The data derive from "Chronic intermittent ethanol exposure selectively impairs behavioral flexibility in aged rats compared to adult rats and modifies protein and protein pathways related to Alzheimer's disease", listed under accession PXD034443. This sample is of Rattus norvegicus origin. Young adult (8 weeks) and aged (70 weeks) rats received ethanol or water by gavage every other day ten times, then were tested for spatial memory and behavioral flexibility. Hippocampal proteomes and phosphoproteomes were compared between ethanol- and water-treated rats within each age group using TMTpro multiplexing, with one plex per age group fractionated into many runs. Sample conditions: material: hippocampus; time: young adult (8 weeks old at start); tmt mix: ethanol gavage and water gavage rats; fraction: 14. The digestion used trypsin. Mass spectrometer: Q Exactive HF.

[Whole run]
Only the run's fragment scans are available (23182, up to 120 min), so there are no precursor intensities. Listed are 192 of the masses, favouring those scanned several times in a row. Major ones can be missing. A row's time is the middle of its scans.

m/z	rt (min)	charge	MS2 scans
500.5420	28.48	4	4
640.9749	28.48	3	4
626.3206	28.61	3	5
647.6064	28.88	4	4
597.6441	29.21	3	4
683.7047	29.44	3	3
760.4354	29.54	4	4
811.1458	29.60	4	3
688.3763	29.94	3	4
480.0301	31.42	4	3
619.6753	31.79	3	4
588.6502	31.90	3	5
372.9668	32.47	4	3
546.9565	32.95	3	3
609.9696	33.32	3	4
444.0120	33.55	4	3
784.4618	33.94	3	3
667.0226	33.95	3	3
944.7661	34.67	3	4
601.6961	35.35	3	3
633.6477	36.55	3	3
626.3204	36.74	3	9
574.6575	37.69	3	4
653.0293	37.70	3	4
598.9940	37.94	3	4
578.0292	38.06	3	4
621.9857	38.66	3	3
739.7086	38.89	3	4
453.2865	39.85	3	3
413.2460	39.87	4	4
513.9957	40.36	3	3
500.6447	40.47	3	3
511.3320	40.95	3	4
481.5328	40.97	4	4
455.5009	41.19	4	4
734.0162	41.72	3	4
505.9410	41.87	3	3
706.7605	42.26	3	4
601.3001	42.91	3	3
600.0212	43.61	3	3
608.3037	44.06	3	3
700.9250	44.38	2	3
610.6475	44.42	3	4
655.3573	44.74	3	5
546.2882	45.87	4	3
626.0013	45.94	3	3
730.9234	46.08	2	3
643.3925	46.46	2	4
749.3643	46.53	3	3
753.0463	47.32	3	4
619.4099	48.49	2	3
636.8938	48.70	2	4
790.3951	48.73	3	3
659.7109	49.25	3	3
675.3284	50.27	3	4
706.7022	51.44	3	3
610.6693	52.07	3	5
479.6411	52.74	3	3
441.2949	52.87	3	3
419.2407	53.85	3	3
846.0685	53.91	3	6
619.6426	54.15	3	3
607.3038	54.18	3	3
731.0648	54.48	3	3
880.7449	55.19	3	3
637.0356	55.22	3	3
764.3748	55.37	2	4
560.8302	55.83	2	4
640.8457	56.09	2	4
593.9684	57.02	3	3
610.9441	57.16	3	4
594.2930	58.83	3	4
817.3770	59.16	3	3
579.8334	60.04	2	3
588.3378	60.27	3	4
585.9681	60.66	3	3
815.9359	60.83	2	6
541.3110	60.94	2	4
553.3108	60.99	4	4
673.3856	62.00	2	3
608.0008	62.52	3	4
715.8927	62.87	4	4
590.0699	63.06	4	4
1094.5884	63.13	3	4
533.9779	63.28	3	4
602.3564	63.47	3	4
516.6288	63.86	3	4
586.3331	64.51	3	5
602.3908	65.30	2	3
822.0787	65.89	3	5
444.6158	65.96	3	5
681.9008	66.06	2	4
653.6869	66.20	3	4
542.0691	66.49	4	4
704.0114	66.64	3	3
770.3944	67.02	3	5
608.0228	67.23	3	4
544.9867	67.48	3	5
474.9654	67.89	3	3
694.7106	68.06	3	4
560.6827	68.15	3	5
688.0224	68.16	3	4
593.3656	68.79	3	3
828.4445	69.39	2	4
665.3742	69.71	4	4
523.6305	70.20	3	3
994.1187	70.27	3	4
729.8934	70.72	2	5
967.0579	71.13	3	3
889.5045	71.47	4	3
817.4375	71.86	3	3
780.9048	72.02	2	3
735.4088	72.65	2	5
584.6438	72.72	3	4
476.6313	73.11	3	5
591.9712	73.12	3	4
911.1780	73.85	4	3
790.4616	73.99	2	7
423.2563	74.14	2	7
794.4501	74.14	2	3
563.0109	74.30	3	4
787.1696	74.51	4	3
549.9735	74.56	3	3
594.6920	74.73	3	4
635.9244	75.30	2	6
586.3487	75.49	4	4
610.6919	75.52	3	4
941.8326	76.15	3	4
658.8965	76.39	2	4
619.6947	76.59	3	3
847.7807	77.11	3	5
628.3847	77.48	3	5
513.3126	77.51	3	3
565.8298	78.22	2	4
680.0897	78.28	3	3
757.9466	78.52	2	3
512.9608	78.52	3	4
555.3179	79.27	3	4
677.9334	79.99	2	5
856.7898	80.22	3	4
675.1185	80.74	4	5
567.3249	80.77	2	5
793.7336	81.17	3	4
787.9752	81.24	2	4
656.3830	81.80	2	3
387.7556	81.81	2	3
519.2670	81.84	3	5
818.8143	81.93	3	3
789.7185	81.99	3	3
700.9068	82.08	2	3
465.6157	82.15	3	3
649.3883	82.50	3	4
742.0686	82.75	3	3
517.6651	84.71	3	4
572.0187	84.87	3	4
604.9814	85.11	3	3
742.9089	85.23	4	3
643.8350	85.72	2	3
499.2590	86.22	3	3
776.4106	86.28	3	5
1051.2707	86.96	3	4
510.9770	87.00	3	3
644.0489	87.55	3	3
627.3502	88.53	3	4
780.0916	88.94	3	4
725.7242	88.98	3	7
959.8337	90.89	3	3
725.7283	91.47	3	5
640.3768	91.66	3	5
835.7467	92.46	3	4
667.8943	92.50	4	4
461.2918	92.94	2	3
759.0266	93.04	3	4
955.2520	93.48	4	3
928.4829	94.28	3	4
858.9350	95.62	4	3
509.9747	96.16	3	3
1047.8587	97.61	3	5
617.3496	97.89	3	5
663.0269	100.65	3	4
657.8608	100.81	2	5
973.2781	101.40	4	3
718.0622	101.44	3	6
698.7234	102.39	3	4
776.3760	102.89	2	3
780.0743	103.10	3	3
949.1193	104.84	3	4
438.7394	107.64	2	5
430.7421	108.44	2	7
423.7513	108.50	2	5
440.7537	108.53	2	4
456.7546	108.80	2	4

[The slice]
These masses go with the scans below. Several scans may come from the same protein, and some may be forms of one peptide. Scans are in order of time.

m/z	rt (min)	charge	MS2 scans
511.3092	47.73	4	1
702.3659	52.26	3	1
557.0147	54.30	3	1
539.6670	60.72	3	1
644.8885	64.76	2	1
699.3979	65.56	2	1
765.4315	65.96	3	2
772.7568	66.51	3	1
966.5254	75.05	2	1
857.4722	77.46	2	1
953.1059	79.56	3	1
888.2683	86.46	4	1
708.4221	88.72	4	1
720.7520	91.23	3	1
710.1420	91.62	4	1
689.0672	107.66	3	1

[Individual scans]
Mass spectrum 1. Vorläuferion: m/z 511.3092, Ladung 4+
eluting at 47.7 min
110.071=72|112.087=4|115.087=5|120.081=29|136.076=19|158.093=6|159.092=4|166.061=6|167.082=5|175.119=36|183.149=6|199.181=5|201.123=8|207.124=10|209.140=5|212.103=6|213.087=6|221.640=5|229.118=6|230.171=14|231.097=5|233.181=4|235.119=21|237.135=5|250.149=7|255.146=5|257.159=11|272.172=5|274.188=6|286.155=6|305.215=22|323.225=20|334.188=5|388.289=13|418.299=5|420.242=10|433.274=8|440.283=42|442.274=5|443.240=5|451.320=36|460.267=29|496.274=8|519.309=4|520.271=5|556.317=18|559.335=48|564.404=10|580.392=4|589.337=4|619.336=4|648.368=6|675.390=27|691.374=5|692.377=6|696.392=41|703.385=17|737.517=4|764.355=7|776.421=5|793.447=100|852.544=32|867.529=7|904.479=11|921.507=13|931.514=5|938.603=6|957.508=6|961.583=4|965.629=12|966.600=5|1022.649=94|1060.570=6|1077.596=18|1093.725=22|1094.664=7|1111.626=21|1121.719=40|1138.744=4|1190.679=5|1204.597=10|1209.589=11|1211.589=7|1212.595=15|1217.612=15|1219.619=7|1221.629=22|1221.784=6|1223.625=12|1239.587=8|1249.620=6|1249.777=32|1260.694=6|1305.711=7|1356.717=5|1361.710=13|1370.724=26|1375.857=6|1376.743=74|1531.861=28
Interpretation: [+304.2071]-K[+304.2071]DIGVQPHVWVR [99%]
Fragment annotation: 175.119 (y1), 274.188 (y2), 460.267 (y3), 559.335 (y4), 696.392 (y5), 793.447 (y6), 921.507 (y7), 1077.596 (y9), 1190.679 (y10), 1305.711 (y11), 737.517 (b1), 852.544 (b2), 965.629 (b3), 1022.649 (b4), 1121.719 (b5), 1249.777 (b6), 158.093 (y1-NH3), 257.159 (y2-NH3), 443.240 (y3-NH3), 776.421 (y6-NH3), 904.479 (y7-NH3), 1060.570 (y9-NH3), 1093.725 (a5), 1221.784 (a6), 201.123 (internal-DI-CO), 207.124 (internal-PH-CO), 209.140 (internal-HV-CO), 229.118 (internal-DI), 235.119 (internal-PH), 237.135 (internal-HV), 286.155 (internal-VW), 334.188 (internal-PHV), 520.271 (internal-PHVW), 619.336 (internal-PHVWV), 110.071 (immonium H), 112.087 (immonium R-NH3), 159.092 (immonium W), 305.215 (tag ion)

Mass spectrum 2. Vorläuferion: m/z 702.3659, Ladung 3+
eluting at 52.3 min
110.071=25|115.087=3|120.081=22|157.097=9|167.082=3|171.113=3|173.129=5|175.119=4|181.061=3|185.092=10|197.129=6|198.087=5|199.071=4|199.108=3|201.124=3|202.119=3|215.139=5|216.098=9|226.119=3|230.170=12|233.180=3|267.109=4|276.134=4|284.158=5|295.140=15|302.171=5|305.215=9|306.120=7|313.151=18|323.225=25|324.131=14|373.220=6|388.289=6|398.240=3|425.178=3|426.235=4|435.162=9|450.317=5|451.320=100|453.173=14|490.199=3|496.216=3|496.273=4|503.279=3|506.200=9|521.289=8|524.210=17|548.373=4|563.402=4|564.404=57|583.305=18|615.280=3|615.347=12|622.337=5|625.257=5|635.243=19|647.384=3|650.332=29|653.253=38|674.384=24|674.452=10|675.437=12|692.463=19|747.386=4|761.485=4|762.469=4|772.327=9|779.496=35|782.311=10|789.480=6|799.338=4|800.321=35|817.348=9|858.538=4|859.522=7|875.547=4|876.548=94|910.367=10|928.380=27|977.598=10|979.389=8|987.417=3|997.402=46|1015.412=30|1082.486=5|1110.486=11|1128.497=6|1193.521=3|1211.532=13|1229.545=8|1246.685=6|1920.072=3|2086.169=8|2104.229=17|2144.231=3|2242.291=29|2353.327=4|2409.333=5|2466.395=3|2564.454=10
Interpretation: EGHEAEFQSLTPSQIK[+304.2071] [99%]
Fragment annotation: 451.320 (y1), 564.404 (y2), 692.463 (y3), 779.496 (y4), 876.548 (y5), 977.598 (y6), 324.131 (b3), 453.173 (b4), 524.210 (b5), 653.253 (b6), 800.321 (b7), 928.380 (b8), 1015.412 (b9), 1128.497 (b10), 1229.545 (b11), 615.280 (b11^2), 674.452 (y3-H2O), 675.437 (y3-NH3), 761.485 (y4-H2O), 762.469 (y4-NH3), 858.538 (y5-H2O), 859.522 (y5-NH3), 306.120 (b3-H2O), 435.162 (b4-H2O), 506.200 (b5-H2O), 635.243 (b6-H2O), 782.311 (b7-H2O), 910.367 (b8-H2O), 997.402 (b9-H2O), 1110.486 (b10-H2O), 1211.532 (b11-H2O), 425.178 (a4), 496.216 (a5), 625.257 (a6), 772.327 (a7), 987.417 (a9), 157.097 (internal-PS-CO), 167.082 (internal-PS-H2O), 171.113 (internal-TP-CO), 173.129 (internal-SL-CO), 185.092 (internal-PS), 197.129 (internal-LT-H2O), 198.087 (internal-QS-H2O), 199.108 (internal-TP), 201.124 (internal-SL), 215.139 (internal-LT), 216.098 (internal-QS), 267.109 (internal-HE), 276.134 (internal-FQ), 295.140 (internal-PSQ-H2O), 302.171 (internal-SLT), 313.151 (internal-PSQ), 426.235 (internal-PSQI), 110.071 (immonium H), 120.081 (immonium F), 305.215 (tag ion)

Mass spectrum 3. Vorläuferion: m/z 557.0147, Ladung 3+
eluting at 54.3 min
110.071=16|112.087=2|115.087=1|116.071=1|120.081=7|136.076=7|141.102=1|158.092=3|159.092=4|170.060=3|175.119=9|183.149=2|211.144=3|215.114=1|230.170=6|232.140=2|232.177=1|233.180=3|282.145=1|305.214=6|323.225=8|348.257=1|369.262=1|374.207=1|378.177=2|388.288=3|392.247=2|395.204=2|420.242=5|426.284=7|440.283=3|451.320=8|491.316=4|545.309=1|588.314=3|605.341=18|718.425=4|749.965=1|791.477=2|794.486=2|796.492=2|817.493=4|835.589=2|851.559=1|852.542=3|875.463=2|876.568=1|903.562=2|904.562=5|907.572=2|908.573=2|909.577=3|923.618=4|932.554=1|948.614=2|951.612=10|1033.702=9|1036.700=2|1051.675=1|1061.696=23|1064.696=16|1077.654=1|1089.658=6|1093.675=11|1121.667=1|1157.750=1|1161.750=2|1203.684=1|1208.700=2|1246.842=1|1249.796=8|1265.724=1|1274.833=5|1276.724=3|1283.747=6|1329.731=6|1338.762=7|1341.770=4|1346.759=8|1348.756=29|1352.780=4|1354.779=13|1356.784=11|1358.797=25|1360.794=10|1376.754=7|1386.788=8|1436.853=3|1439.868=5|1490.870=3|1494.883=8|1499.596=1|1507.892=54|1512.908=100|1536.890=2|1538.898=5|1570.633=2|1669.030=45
Interpretation: [+304.2071]-DK[+304.2071]VIPLYGR [99%]
Fragment annotation: 175.119 (y1), 232.140 (y2), 395.204 (y3), 605.341 (y5), 718.425 (y6), 817.493 (y7), 1249.796 (y8), 420.242 (b1), 852.542 (b2), 951.612 (b3), 1064.696 (b4), 1161.750 (b5), 1274.833 (b6), 158.092 (y1-NH3), 215.114 (y2-NH3), 378.177 (y3-NH3), 588.314 (y5-NH3), 392.247 (a1), 923.618 (a3), 1036.700 (a4), 1246.842 (a6), 1669.030 (p), 112.087 (immonium R-NH3), 136.076 (immonium Y), 305.214 (tag ion)

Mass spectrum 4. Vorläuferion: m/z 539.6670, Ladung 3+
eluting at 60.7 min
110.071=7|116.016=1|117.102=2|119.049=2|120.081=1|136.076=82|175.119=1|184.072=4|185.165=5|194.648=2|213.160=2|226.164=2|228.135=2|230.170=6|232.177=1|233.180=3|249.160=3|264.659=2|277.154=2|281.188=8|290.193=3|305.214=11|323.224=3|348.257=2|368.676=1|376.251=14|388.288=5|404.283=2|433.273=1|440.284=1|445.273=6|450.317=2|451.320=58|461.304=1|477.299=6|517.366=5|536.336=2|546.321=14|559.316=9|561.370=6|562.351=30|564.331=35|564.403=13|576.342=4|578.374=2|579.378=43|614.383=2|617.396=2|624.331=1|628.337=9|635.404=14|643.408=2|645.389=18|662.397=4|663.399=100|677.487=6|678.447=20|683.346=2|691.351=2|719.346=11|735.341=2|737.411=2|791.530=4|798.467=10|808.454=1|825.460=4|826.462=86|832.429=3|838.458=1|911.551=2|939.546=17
Interpretation: [+304.2071]-ATSVYLVQK[+304.2071] [99%]
Fragment annotation: 451.320 (y1), 226.164 (y1^2), 579.378 (y2), 290.193 (y2^2), 678.447 (y3), 791.530 (y4), 376.251 (b1), 477.299 (b2), 564.331 (b3), 663.399 (b4), 826.462 (b5), 939.546 (b6), 561.370 (y2-H2O), 562.351 (y2-NH3), 546.321 (b3-H2O), 645.389 (b4-H2O), 808.454 (b5-H2O), 348.257 (a1), 536.336 (a3), 635.404 (a4), 798.467 (a5), 911.551 (a6), 185.165 (internal-LV-CO), 213.160 (internal-LV), 228.135 (internal-VQ), 249.160 (internal-YL-CO), 277.154 (internal-YL), 136.076 (immonium Y), 305.214 (tag ion)

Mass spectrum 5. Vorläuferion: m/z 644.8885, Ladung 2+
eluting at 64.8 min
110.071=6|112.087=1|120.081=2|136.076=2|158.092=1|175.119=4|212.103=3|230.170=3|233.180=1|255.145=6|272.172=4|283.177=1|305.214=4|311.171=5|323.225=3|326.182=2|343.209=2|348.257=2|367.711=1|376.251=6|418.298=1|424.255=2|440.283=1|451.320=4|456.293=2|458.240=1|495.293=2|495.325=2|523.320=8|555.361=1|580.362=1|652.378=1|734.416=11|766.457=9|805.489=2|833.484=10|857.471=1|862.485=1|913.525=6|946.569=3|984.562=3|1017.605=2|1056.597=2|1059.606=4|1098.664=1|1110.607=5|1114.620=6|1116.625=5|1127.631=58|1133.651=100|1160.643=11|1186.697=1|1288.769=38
Interpretation: [+304.2071]-AFPNVIAPR [99%]
Fragment annotation: 175.119 (y1), 272.172 (y2), 343.209 (y3), 456.293 (y4), 555.361 (y5), 766.457 (y7), 913.525 (y8), 376.251 (b1), 523.320 (b2), 734.416 (b4), 833.484 (b5), 946.569 (b6), 1017.605 (b7), 158.092 (y1-NH3), 255.145 (y2-NH3), 326.182 (y3-NH3), 652.378 (y6-NH3), 348.257 (a1), 495.325 (a2), 805.489 (a5), 1288.769 (p), 311.171 (internal-PNV), 424.255 (internal-PNVI), 458.240 (internal-FPNV), 495.293 (internal-PNVIA), 112.087 (immonium R-NH3), 120.081 (immonium F), 305.214 (tag ion)

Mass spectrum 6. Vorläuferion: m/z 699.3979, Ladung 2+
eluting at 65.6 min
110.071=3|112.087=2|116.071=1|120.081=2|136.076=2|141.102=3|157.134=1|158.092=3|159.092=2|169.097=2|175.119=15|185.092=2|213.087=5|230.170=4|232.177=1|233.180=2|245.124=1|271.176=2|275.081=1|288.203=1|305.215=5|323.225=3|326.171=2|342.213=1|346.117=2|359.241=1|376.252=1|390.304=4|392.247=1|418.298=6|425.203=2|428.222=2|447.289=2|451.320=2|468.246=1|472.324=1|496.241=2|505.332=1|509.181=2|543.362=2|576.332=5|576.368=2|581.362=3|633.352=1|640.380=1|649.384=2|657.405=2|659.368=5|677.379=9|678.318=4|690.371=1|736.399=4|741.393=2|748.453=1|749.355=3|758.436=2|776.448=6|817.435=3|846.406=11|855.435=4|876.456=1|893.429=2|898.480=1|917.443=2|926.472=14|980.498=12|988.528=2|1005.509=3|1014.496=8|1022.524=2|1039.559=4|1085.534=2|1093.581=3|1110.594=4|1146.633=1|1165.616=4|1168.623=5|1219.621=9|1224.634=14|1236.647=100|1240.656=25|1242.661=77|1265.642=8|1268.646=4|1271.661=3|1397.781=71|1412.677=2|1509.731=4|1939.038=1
Interpretation: [+304.2071]-IYC[+57.0215]NALALR [99%]
Fragment annotation: 175.119 (y1), 288.203 (y2), 359.241 (y3), 472.324 (y4), 543.362 (y5), 657.405 (y6), 817.435 (y7), 980.498 (y8), 418.298 (b1), 581.362 (b2), 741.393 (b3), 855.435 (b4), 926.472 (b5), 1039.559 (b6), 1110.594 (b7), 158.092 (y1-NH3), 271.176 (y2-NH3), 342.213 (y3-NH3), 640.380 (y6-NH3), 1022.524 (b6-NH3), 390.304 (a1), 898.480 (a5), 112.087 (immonium R-NH3), 136.076 (immonium Y), 305.215 (tag ion)

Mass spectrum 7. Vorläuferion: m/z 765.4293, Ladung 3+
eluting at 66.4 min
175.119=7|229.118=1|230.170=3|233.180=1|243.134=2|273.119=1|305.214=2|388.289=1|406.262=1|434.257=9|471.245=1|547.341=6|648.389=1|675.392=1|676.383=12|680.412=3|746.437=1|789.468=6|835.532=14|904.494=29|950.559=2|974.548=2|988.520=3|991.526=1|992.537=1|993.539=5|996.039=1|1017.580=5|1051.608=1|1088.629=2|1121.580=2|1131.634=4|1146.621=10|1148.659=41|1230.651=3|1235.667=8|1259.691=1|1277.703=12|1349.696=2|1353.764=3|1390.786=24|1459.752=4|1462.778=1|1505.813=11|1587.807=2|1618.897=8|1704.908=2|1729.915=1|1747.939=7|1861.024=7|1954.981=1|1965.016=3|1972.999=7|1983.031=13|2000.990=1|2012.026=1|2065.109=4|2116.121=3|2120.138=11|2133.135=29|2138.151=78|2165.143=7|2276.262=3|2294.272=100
Interpretation: [+304.2071]-EIEIDIEPTDK[+304.2071]VER [99%]
Fragment annotation: 175.119 (y1), 835.532 (y4), 950.559 (y5), 1051.608 (y6), 1148.659 (y7), 1277.703 (y8), 1390.786 (y9), 1505.813 (y10), 1618.897 (y11), 1747.939 (y12), 1861.024 (y13), 434.257 (b1), 547.341 (b2), 676.383 (b3), 789.468 (b4), 904.494 (b5), 1017.580 (b6), 1146.621 (b7), 1459.752 (b10), 1131.634 (y7-NH3), 1259.691 (y8-H2O), 1729.915 (y12-H2O), 406.262 (a1), 648.389 (a3), 2294.272 (p), 229.118 (internal-ID), 243.134 (internal-IE), 471.245 (internal-IEID), 746.437 (internal-PTDK[+304.2071]), 974.548 (internal-PTDK[+304.2071]VE), 305.214 (tag ion)

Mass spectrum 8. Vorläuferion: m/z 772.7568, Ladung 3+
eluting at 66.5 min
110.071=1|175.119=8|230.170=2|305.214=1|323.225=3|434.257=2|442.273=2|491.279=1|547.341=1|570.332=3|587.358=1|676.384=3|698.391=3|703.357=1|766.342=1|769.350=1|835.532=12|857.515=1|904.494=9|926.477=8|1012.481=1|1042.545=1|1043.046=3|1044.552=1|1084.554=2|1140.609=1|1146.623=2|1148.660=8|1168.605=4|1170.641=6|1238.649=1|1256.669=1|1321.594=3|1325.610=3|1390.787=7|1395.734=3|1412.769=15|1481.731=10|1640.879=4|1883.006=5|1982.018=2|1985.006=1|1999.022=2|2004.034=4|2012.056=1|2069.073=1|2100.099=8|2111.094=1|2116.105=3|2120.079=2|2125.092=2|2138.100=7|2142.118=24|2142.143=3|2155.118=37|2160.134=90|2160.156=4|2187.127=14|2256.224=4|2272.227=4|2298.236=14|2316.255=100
Compared with scan 7, this peptide measures about 21.98 Da heavier. Shared peaks include scan 7's b1, b2, b3, b5, y1, y4 and y7. Moved by the same mass: that scan's b7 to 1168.605, b10 to 1481.731, y9 to 1412.769, y11 to 1640.879, y13 to 1883.006.
Interpretation: [+304.2071]-EIEIDIEPTDK[+304.2071]VER with a sodium ion in place of a proton (+21.982 Da); the site is not settled [90%]
Fragment annotation: 175.119 (y1), 835.532 (y4), 1148.660 (y7), 1412.769 (y9), 1640.879 (y11), 1883.006 (y13), 434.257 (b1), 547.341 (b2), 676.384 (b3), 904.494 (b5), 1168.605 (b7), 1481.731 (b10), 2142.143 (b13), 1395.734 (y9-NH3), 1140.609 (a7), 2316.255 (p), 305.214 (tag ion)

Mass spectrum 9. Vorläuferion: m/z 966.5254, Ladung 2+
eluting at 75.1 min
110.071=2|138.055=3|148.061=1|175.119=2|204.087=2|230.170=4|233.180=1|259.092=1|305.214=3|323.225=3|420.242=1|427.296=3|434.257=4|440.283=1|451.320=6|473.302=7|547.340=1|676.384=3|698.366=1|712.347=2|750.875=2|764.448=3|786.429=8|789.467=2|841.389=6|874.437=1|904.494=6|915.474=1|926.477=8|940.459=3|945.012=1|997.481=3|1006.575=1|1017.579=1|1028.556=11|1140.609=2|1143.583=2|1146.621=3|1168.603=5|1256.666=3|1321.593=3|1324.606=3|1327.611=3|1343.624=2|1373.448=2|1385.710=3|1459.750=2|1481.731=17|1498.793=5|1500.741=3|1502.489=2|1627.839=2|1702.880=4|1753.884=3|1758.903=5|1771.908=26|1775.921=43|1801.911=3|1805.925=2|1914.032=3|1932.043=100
Against scan 8, this peptide measures about 384.21 Da lighter. Shared peaks include scan 8's b1, b2, b3, b5 and b10. Moved by the same mass: that scan's y4 to 451.320 (y1 here), y9 to 1028.556 (y6 here), y11 to 1256.666 (y8 here), y13 to 1498.793 (y10 here).
Interpretation: [+304.2071]-EIEIDIEPTDK[+304.2071] + a sodium ion in place of a proton (+21.982 Da) (site open) [90%]
Fragment annotation: 451.320 (y1), 786.429 (y4), 915.474 (y5), 1028.556 (y6), 1143.583 (y7), 1256.666 (y8), 1385.710 (y9), 1498.793 (y10), 434.257 (b1), 547.340 (b2), 676.384 (b3), 789.467 (b4), 904.494 (b5), 1017.579 (b6), 1146.621 (b7), 1481.731 (b10), 1932.043 (p), 305.214 (tag ion)

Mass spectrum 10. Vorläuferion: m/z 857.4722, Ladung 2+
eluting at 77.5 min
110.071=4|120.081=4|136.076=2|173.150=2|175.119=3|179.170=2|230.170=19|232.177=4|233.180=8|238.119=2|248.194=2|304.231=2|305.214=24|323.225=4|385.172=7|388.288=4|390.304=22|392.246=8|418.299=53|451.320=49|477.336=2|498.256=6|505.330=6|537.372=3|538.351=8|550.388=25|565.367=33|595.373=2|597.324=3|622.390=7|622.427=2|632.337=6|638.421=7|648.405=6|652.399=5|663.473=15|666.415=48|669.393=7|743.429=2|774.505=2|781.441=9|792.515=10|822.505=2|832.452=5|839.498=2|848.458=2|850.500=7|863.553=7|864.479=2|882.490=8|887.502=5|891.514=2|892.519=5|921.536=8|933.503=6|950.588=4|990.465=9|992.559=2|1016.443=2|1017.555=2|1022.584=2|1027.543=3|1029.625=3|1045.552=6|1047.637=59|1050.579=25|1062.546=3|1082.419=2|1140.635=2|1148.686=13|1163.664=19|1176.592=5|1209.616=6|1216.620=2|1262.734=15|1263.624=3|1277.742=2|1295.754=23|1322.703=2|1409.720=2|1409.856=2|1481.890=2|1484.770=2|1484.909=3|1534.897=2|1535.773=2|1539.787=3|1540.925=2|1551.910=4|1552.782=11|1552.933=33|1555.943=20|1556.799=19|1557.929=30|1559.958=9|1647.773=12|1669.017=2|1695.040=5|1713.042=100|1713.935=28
Interpretation: [+304.2071]-SIFETYMSK[+304.2071] [99%]
Fragment annotation: 451.320 (y1), 538.351 (y2), 669.393 (y3), 832.452 (y4), 933.503 (y5), 1062.546 (y6), 1209.616 (y7), 1322.703 (y8), 392.246 (b1), 505.330 (b2), 652.399 (b3), 781.441 (b4), 882.490 (b5), 1045.552 (b6), 1176.592 (b7), 1263.624 (b8), 864.479 (b5-H2O), 1027.543 (b6-H2O), 477.336 (a2), 1017.555 (a6), 1713.935 (p), 120.081 (immonium F), 136.076 (immonium Y), 305.214 (tag ion)

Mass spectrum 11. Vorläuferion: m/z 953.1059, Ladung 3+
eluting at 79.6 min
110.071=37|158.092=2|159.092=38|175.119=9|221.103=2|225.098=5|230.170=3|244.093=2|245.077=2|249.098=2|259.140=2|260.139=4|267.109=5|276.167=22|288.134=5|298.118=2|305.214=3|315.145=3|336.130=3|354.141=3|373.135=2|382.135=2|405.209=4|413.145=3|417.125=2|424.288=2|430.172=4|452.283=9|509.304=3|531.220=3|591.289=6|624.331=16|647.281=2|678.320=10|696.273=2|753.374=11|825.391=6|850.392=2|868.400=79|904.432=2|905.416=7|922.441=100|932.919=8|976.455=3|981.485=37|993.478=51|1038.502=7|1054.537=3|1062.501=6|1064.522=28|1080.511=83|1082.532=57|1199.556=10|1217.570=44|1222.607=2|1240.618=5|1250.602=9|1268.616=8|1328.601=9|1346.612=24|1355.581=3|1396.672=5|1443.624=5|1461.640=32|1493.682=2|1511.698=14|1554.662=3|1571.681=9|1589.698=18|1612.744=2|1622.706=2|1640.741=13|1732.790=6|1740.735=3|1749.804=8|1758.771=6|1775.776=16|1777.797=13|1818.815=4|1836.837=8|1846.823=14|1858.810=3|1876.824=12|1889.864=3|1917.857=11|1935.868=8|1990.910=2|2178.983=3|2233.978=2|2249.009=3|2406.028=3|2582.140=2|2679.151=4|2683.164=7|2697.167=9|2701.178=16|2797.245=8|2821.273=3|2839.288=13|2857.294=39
Interpretation: [+304.2071]-FGDEDITWQDEHSAPFSWETR [99%]
Fragment annotation: 175.119 (y1), 276.167 (y2), 405.209 (y3), 591.289 (y4), 678.320 (y5), 825.391 (y6), 922.441 (y7), 993.478 (y8), 1080.511 (y9), 1217.570 (y10), 1346.612 (y11), 1461.640 (y12), 1589.698 (y13), 1775.776 (y14), 1876.824 (y15), 2233.978 (y18), 2406.028 (y20), 452.283 (b1), 509.304 (b2), 624.331 (b3), 753.374 (b4), 868.400 (b5), 981.485 (b6), 1082.532 (b7), 1268.616 (b8), 1396.672 (b9), 1511.698 (b10), 1640.741 (b11), 1777.797 (b12), 932.919 (b13^2), 1935.868 (b14), 2582.140 (b19), 158.092 (y1-NH3), 259.140 (y2-NH3), 904.432 (y7-H2O), 905.416 (y7-NH3), 976.455 (y8-NH3), 1062.501 (y9-H2O), 1199.556 (y10-H2O), 1328.601 (y11-H2O), 1443.624 (y12-H2O), 1571.681 (y13-H2O), 1858.810 (y15-H2O), 850.392 (b5-H2O), 1064.522 (b7-H2O), 1250.602 (b8-H2O), 1493.682 (b10-H2O), 1846.823 (b13-H2O), 1917.857 (b14-H2O), 2249.009 (b17-H2O), 424.288 (a1), 1054.537 (a7), 1240.618 (a8), 1612.744 (a11), 1749.804 (a12), 2857.294 (p), 225.098 (internal-HS), 244.093 (internal-QD), 245.077 (internal-DE), 249.098 (internal-EH-H2O), 260.139 (internal-TW-CO), 267.109 (internal-EH), 288.134 (internal-TW), 315.145 (internal-WQ), 336.130 (internal-EHS-H2O), 354.141 (internal-EHS), 373.135 (internal-QDE), 382.135 (internal-DEH), 417.125 (internal-GDED), 430.172 (internal-WQD), 531.220 (internal-TWQD), 647.281 (internal-PFSWE), 110.071 (immonium H), 159.092 (immonium W), 305.214 (tag ion)

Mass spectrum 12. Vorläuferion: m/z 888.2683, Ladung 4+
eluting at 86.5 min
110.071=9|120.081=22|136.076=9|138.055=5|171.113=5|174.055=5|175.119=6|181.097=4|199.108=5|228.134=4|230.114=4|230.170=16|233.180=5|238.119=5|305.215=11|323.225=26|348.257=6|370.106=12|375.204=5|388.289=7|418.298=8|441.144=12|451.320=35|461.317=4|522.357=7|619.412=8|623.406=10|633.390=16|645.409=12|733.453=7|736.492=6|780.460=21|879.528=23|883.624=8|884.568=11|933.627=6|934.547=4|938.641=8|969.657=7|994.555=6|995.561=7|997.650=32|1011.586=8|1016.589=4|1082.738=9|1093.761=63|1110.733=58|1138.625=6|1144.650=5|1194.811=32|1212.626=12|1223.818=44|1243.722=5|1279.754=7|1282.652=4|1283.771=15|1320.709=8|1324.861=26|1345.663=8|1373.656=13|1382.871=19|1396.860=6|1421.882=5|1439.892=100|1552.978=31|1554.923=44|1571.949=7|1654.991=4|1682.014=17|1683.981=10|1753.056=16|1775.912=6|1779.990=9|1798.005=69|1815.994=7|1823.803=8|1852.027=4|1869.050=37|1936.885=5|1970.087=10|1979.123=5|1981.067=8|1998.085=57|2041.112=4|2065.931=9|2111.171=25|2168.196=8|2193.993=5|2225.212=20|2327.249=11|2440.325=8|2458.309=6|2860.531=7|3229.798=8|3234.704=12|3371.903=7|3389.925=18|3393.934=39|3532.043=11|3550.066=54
Interpretation: [+304.2071]-RPNVLLLLTDDQDAELGGMTPLK[+304.2071]K[+304.2071] [99%]
Fragment annotation: 451.320 (y1), 883.624 (y2), 1093.761 (y4), 1194.811 (y5), 1382.871 (y7), 1552.978 (y9), 1682.014 (y10), 1753.056 (y11), 934.547 (y12^2), 2327.249 (y16), 2440.325 (y17), 461.317 (b1), 884.568 (b5), 997.650 (b6), 1110.733 (b7), 1223.818 (b8), 1324.861 (b9), 1439.892 (b10), 1554.923 (b11), 1798.005 (b13), 1869.050 (b14), 1998.085 (b15), 2111.171 (b16), 2168.196 (b17), 2225.212 (b18), 1979.123 (y13-NH3), 1421.882 (b10-H2O), 1779.990 (b13-H2O), 1852.027 (b14-NH3), 1981.067 (b15-NH3), 969.657 (a6), 1082.738 (a7), 1970.087 (a15), 3550.066 (p), 171.113 (internal-LG), 181.097 (internal-TP-H2O), 199.108 (internal-TP), 228.134 (internal-LGG), 305.215 (tag ion)

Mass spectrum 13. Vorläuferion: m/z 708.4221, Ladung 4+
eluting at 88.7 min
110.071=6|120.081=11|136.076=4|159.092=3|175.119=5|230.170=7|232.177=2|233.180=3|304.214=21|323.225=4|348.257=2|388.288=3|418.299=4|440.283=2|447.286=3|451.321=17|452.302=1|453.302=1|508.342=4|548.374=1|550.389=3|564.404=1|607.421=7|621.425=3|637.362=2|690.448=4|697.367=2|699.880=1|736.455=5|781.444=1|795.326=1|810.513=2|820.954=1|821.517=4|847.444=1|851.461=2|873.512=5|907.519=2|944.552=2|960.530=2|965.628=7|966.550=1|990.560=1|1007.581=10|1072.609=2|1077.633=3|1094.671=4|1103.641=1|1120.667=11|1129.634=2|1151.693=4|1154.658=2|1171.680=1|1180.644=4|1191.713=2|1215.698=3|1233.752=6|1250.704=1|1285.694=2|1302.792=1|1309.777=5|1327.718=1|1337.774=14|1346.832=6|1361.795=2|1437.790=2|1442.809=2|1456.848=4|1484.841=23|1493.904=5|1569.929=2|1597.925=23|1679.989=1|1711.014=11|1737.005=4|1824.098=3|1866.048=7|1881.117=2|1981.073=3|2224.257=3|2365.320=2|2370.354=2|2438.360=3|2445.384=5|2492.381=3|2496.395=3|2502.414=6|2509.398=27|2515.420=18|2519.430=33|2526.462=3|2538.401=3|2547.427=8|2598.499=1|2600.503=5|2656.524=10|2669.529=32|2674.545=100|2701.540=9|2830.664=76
Interpretation: [+304.2071]-LK[+304.2071]DEGWFLILGEVDK[+304.2071]R [99%]
Fragment annotation: 175.119 (y1), 607.421 (y2), 304.214 (y2^2), 821.517 (y4), 1007.581 (y6), 1120.667 (y7), 1233.752 (y8), 1346.832 (y9), 1493.904 (y10), 1679.989 (y11), 1737.005 (y12), 1866.048 (y13), 1981.073 (y14), 418.299 (b1), 965.628 (b3), 1094.671 (b4), 1151.693 (b5), 1337.774 (b6), 1484.841 (b7), 1597.925 (b8), 1711.014 (b9), 1824.098 (b10), 1881.117 (b11), 2224.257 (b14), 990.560 (y6-NH3), 1103.641 (y7-NH3), 1309.777 (a6), 1456.848 (a7), 1569.929 (a8), 2830.664 (p), 120.081 (immonium F), 159.092 (immonium W)

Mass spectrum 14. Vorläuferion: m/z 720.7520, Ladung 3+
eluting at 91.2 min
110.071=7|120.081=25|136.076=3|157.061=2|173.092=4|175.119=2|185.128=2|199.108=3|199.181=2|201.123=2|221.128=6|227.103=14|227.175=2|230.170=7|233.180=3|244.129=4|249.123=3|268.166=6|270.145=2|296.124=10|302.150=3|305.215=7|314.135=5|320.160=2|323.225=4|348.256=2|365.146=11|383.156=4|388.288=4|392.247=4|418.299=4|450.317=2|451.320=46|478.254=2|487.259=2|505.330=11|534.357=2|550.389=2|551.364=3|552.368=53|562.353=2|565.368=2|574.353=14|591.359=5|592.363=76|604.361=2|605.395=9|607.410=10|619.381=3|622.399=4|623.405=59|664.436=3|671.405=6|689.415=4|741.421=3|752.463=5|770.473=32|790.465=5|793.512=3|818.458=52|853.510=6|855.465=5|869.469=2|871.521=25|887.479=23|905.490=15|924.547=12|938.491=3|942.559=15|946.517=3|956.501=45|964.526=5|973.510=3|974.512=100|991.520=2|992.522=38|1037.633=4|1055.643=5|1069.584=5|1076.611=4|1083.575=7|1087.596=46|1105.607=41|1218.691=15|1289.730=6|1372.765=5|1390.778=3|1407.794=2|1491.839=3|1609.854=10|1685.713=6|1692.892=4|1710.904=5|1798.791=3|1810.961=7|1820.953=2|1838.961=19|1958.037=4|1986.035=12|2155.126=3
Interpretation: [+304.2071]-SLSPESSLLATFATK[+304.2071] [99%]
Fragment annotation: 451.320 (y1), 552.368 (y2), 623.405 (y3), 770.473 (y4), 871.521 (y5), 942.559 (y6), 1055.643 (y7), 392.247 (b1), 505.330 (b2), 592.363 (b3), 689.415 (b4), 818.458 (b5), 905.490 (b6), 992.522 (b7), 1105.607 (b8), 1218.691 (b9), 1289.730 (b10), 1390.778 (b11), 534.357 (y2-H2O), 605.395 (y3-H2O), 752.463 (y4-H2O), 853.510 (y5-H2O), 924.547 (y6-H2O), 1037.633 (y7-H2O), 619.381 (y9-H2O^2), 574.353 (b3-H2O), 671.405 (b4-H2O), 887.479 (b6-H2O), 974.512 (b7-H2O), 1087.596 (b8-H2O), 1372.765 (b11-H2O), 790.465 (a5), 964.526 (a7), 173.092 (internal-AT), 185.128 (internal-LA), 199.108 (internal-PE-CO), 199.181 (internal-LL-CO), 201.123 (internal-LS), 221.128 (internal-TF-CO), 227.103 (internal-PE), 227.175 (internal-LL), 249.123 (internal-TF), 296.124 (internal-SPE-H2O), 302.150 (internal-ATF-H2O), 314.135 (internal-SPE), 320.160 (internal-ATF), 120.081 (immonium F), 305.215 (tag ion)

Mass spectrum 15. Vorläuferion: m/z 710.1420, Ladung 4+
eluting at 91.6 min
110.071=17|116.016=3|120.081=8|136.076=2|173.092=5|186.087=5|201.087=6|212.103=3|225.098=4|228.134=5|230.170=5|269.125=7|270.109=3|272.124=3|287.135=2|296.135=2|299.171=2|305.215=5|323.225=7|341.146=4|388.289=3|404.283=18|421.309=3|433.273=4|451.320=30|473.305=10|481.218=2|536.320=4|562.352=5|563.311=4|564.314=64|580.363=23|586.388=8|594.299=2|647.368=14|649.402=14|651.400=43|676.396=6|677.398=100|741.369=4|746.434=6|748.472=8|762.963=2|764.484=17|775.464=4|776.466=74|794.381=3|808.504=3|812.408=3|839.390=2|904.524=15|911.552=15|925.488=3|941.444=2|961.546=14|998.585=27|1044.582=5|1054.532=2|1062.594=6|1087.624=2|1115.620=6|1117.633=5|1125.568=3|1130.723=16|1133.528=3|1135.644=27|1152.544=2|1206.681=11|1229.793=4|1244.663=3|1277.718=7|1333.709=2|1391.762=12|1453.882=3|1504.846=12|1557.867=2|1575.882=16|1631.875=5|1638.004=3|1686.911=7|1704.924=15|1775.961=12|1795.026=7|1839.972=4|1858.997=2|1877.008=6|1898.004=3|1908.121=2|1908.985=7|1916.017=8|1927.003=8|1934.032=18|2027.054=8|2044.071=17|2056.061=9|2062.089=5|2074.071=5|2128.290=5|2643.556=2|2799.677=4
Interpretation: [+304.2071]-VC[+57.0215]LVQGTAEALNAAHSFIAEK[+304.2071] [99%]
Fragment annotation: 451.320 (y1), 580.363 (y2), 651.400 (y3), 764.484 (y4), 911.552 (y5), 998.585 (y6), 1135.644 (y7), 1206.681 (y8), 1277.718 (y9), 1391.762 (y10), 1504.846 (y11), 1575.882 (y12), 1704.924 (y13), 1775.961 (y14), 1877.008 (y15), 1934.032 (y16), 2062.089 (y17), 404.283 (b1), 564.314 (b2), 677.398 (b3), 776.466 (b4), 904.524 (b5), 961.546 (b6), 1062.594 (b7), 1333.709 (b10), 1631.875 (b13), 1839.972 (b15), 1927.003 (b16), 2074.071 (b17), 562.352 (y2-H2O), 1117.633 (y7-H2O), 1557.867 (y12-H2O), 1686.911 (y13-H2O), 1858.997 (y15-H2O), 1916.017 (y16-H2O), 2044.071 (y17-H2O), 1044.582 (b7-H2O), 1115.620 (b8-H2O), 1244.663 (b9-H2O), 1908.985 (b16-H2O), 2056.061 (b17-H2O), 536.320 (a2), 649.402 (a3), 748.472 (a4), 173.092 (internal-TA), 186.087 (internal-QG), 201.087 (internal-AE), 225.098 (internal-HS), 228.134 (internal-VQ), 269.125 (internal-QGT-H2O), 272.124 (internal-AEA), 287.135 (internal-QGT), 296.135 (internal-AHS), 299.171 (internal-ALN), 110.071 (immonium H), 120.081 (immonium F), 305.215 (tag ion)

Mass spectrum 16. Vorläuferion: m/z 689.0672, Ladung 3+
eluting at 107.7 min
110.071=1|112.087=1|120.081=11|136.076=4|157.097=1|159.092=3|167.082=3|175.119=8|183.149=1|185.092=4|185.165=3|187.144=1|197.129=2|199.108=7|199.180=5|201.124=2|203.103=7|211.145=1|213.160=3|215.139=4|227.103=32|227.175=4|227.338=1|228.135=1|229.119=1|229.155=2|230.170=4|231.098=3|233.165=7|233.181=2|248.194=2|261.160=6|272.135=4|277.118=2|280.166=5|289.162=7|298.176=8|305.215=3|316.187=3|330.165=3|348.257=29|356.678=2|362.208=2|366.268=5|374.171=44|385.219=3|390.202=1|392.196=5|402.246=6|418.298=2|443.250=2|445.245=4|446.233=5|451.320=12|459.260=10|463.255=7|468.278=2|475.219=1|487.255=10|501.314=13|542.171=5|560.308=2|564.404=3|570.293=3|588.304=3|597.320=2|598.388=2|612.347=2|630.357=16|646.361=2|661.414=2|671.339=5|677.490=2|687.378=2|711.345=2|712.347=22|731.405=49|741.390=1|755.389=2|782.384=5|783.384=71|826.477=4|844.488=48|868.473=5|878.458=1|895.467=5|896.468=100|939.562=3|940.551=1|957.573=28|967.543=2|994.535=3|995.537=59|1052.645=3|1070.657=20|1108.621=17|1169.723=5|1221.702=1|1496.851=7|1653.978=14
Interpretation: [+304.2071]-YEDALVLLLTEVLNR [99%]
Fragment annotation: 175.119 (y1), 289.162 (y2), 402.246 (y3), 501.314 (y4), 630.357 (y5), 731.405 (y6), 844.488 (y7), 957.573 (y8), 1070.657 (y9), 1169.723 (y10), 468.278 (b1), 597.320 (b2), 712.347 (b3), 783.384 (b4), 896.468 (b5), 995.537 (b6), 1108.621 (b7), 1221.702 (b8), 272.135 (y2-NH3), 385.219 (y3-NH3), 612.347 (y5-H2O), 826.477 (y7-H2O), 939.562 (y8-H2O), 940.551 (y8-NH3), 1052.645 (y9-H2O), 878.458 (b5-H2O), 755.389 (a4), 868.473 (a5), 967.543 (a6), 185.165 (internal-LV-CO), 187.144 (internal-LT-CO), 197.129 (internal-LT-H2O), 199.180 (internal-LL-CO), 201.124 (internal-EV-CO), 203.103 (internal-TE-CO), 213.160 (internal-LV), 215.139 (internal-LT), 227.175 (internal-LL), 228.135 (internal-LN), 229.119 (internal-EV), 231.098 (internal-TE), 330.165 (internal-TEV), 443.250 (internal-LTEV), 112.087 (immonium R-NH3), 136.076 (immonium Y), 305.215 (tag ion)

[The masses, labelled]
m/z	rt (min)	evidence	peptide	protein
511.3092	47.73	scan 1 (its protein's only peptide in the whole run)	[+304.2071]-K[+304.2071]DIGVQPHVWVR	Dgka (rests on one peptide)
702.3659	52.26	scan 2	EGHEAEFQSLTPSQIK[+304.2071]	C19h1orf198
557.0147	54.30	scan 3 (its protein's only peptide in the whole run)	[+304.2071]-DK[+304.2071]VIPLYGR	Rnf185 (rests on one peptide)
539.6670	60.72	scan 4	[+304.2071]-ATSVYLVQK[+304.2071]	Dis3l2
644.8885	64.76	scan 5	[+304.2071]-AFPNVIAPR	Gns
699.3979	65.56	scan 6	[+304.2071]-IYC[+57.0215]NALALR	Dis3l2
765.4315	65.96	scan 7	[+304.2071]-EIEIDIEPTDK[+304.2071]VER	Nedd8
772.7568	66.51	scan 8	[+304.2071]-EIEIDIEPTDK[+304.2071]VER with a sodium ion in place of a proton (+21.982 Da); the site is not settled	Nedd8
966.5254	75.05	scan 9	[+304.2071]-EIEIDIEPTDK[+304.2071] with a sodium ion in place of a proton (+21.982 Da) (unlocalised)	Nedd8
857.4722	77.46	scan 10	[+304.2071]-SIFETYMSK[+304.2071]	Dis3l2
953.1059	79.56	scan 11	[+304.2071]-FGDEDITWQDEHSAPFSWETR	C19h1orf198
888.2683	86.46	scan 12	[+304.2071]-RPNVLLLLTDDQDAELGGMTPLK[+304.2071]K[+304.2071]	Gns
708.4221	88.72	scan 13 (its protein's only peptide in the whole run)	[+304.2071]-LK[+304.2071]DEGWFLILGEVDK[+304.2071]R	Ascc3 (rests on one peptide)
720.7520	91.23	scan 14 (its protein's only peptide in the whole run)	[+304.2071]-SLSPESSLLATFATK[+304.2071]	Lama1 (rests on one peptide)
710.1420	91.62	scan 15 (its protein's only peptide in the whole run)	[+304.2071]-VC[+57.0215]LVQGTAEALNAAHSFIAEK[+304.2071]	Nova2 (rests on one peptide)
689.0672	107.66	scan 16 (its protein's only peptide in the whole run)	[+304.2071]-YEDALVLLLTEVLNR	Xpo6 (rests on one peptide)

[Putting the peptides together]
- Scans 2 and 11: 2 peptides of Similar to human chromosome 1 open reading frame 198 (C19h1orf198, D3ZY47). These scans cover residues 109-129 and 201-216 of its 324 residues.
- Scans 4, 6 and 10: 3 peptides of DIS3-like exonuclease 2 (Dis3l2, A0A0G2K6W6). These scans cover residues 48-56, 443-451 and 807-815 of its 890 residues.
- Scans 5 and 12: 2 peptides of N-acetylglucosamine-6-sulfatase (Gns, Q32KJ5). These scans cover residues 38-61 and 239-247 of its 544 residues.
- Scans 7, 8 and 9: 2 peptides of Ubiquitin-like protein NEDD8 (Nedd8, Q71UE8). These scans cover residues 12-25 of its 81 residues.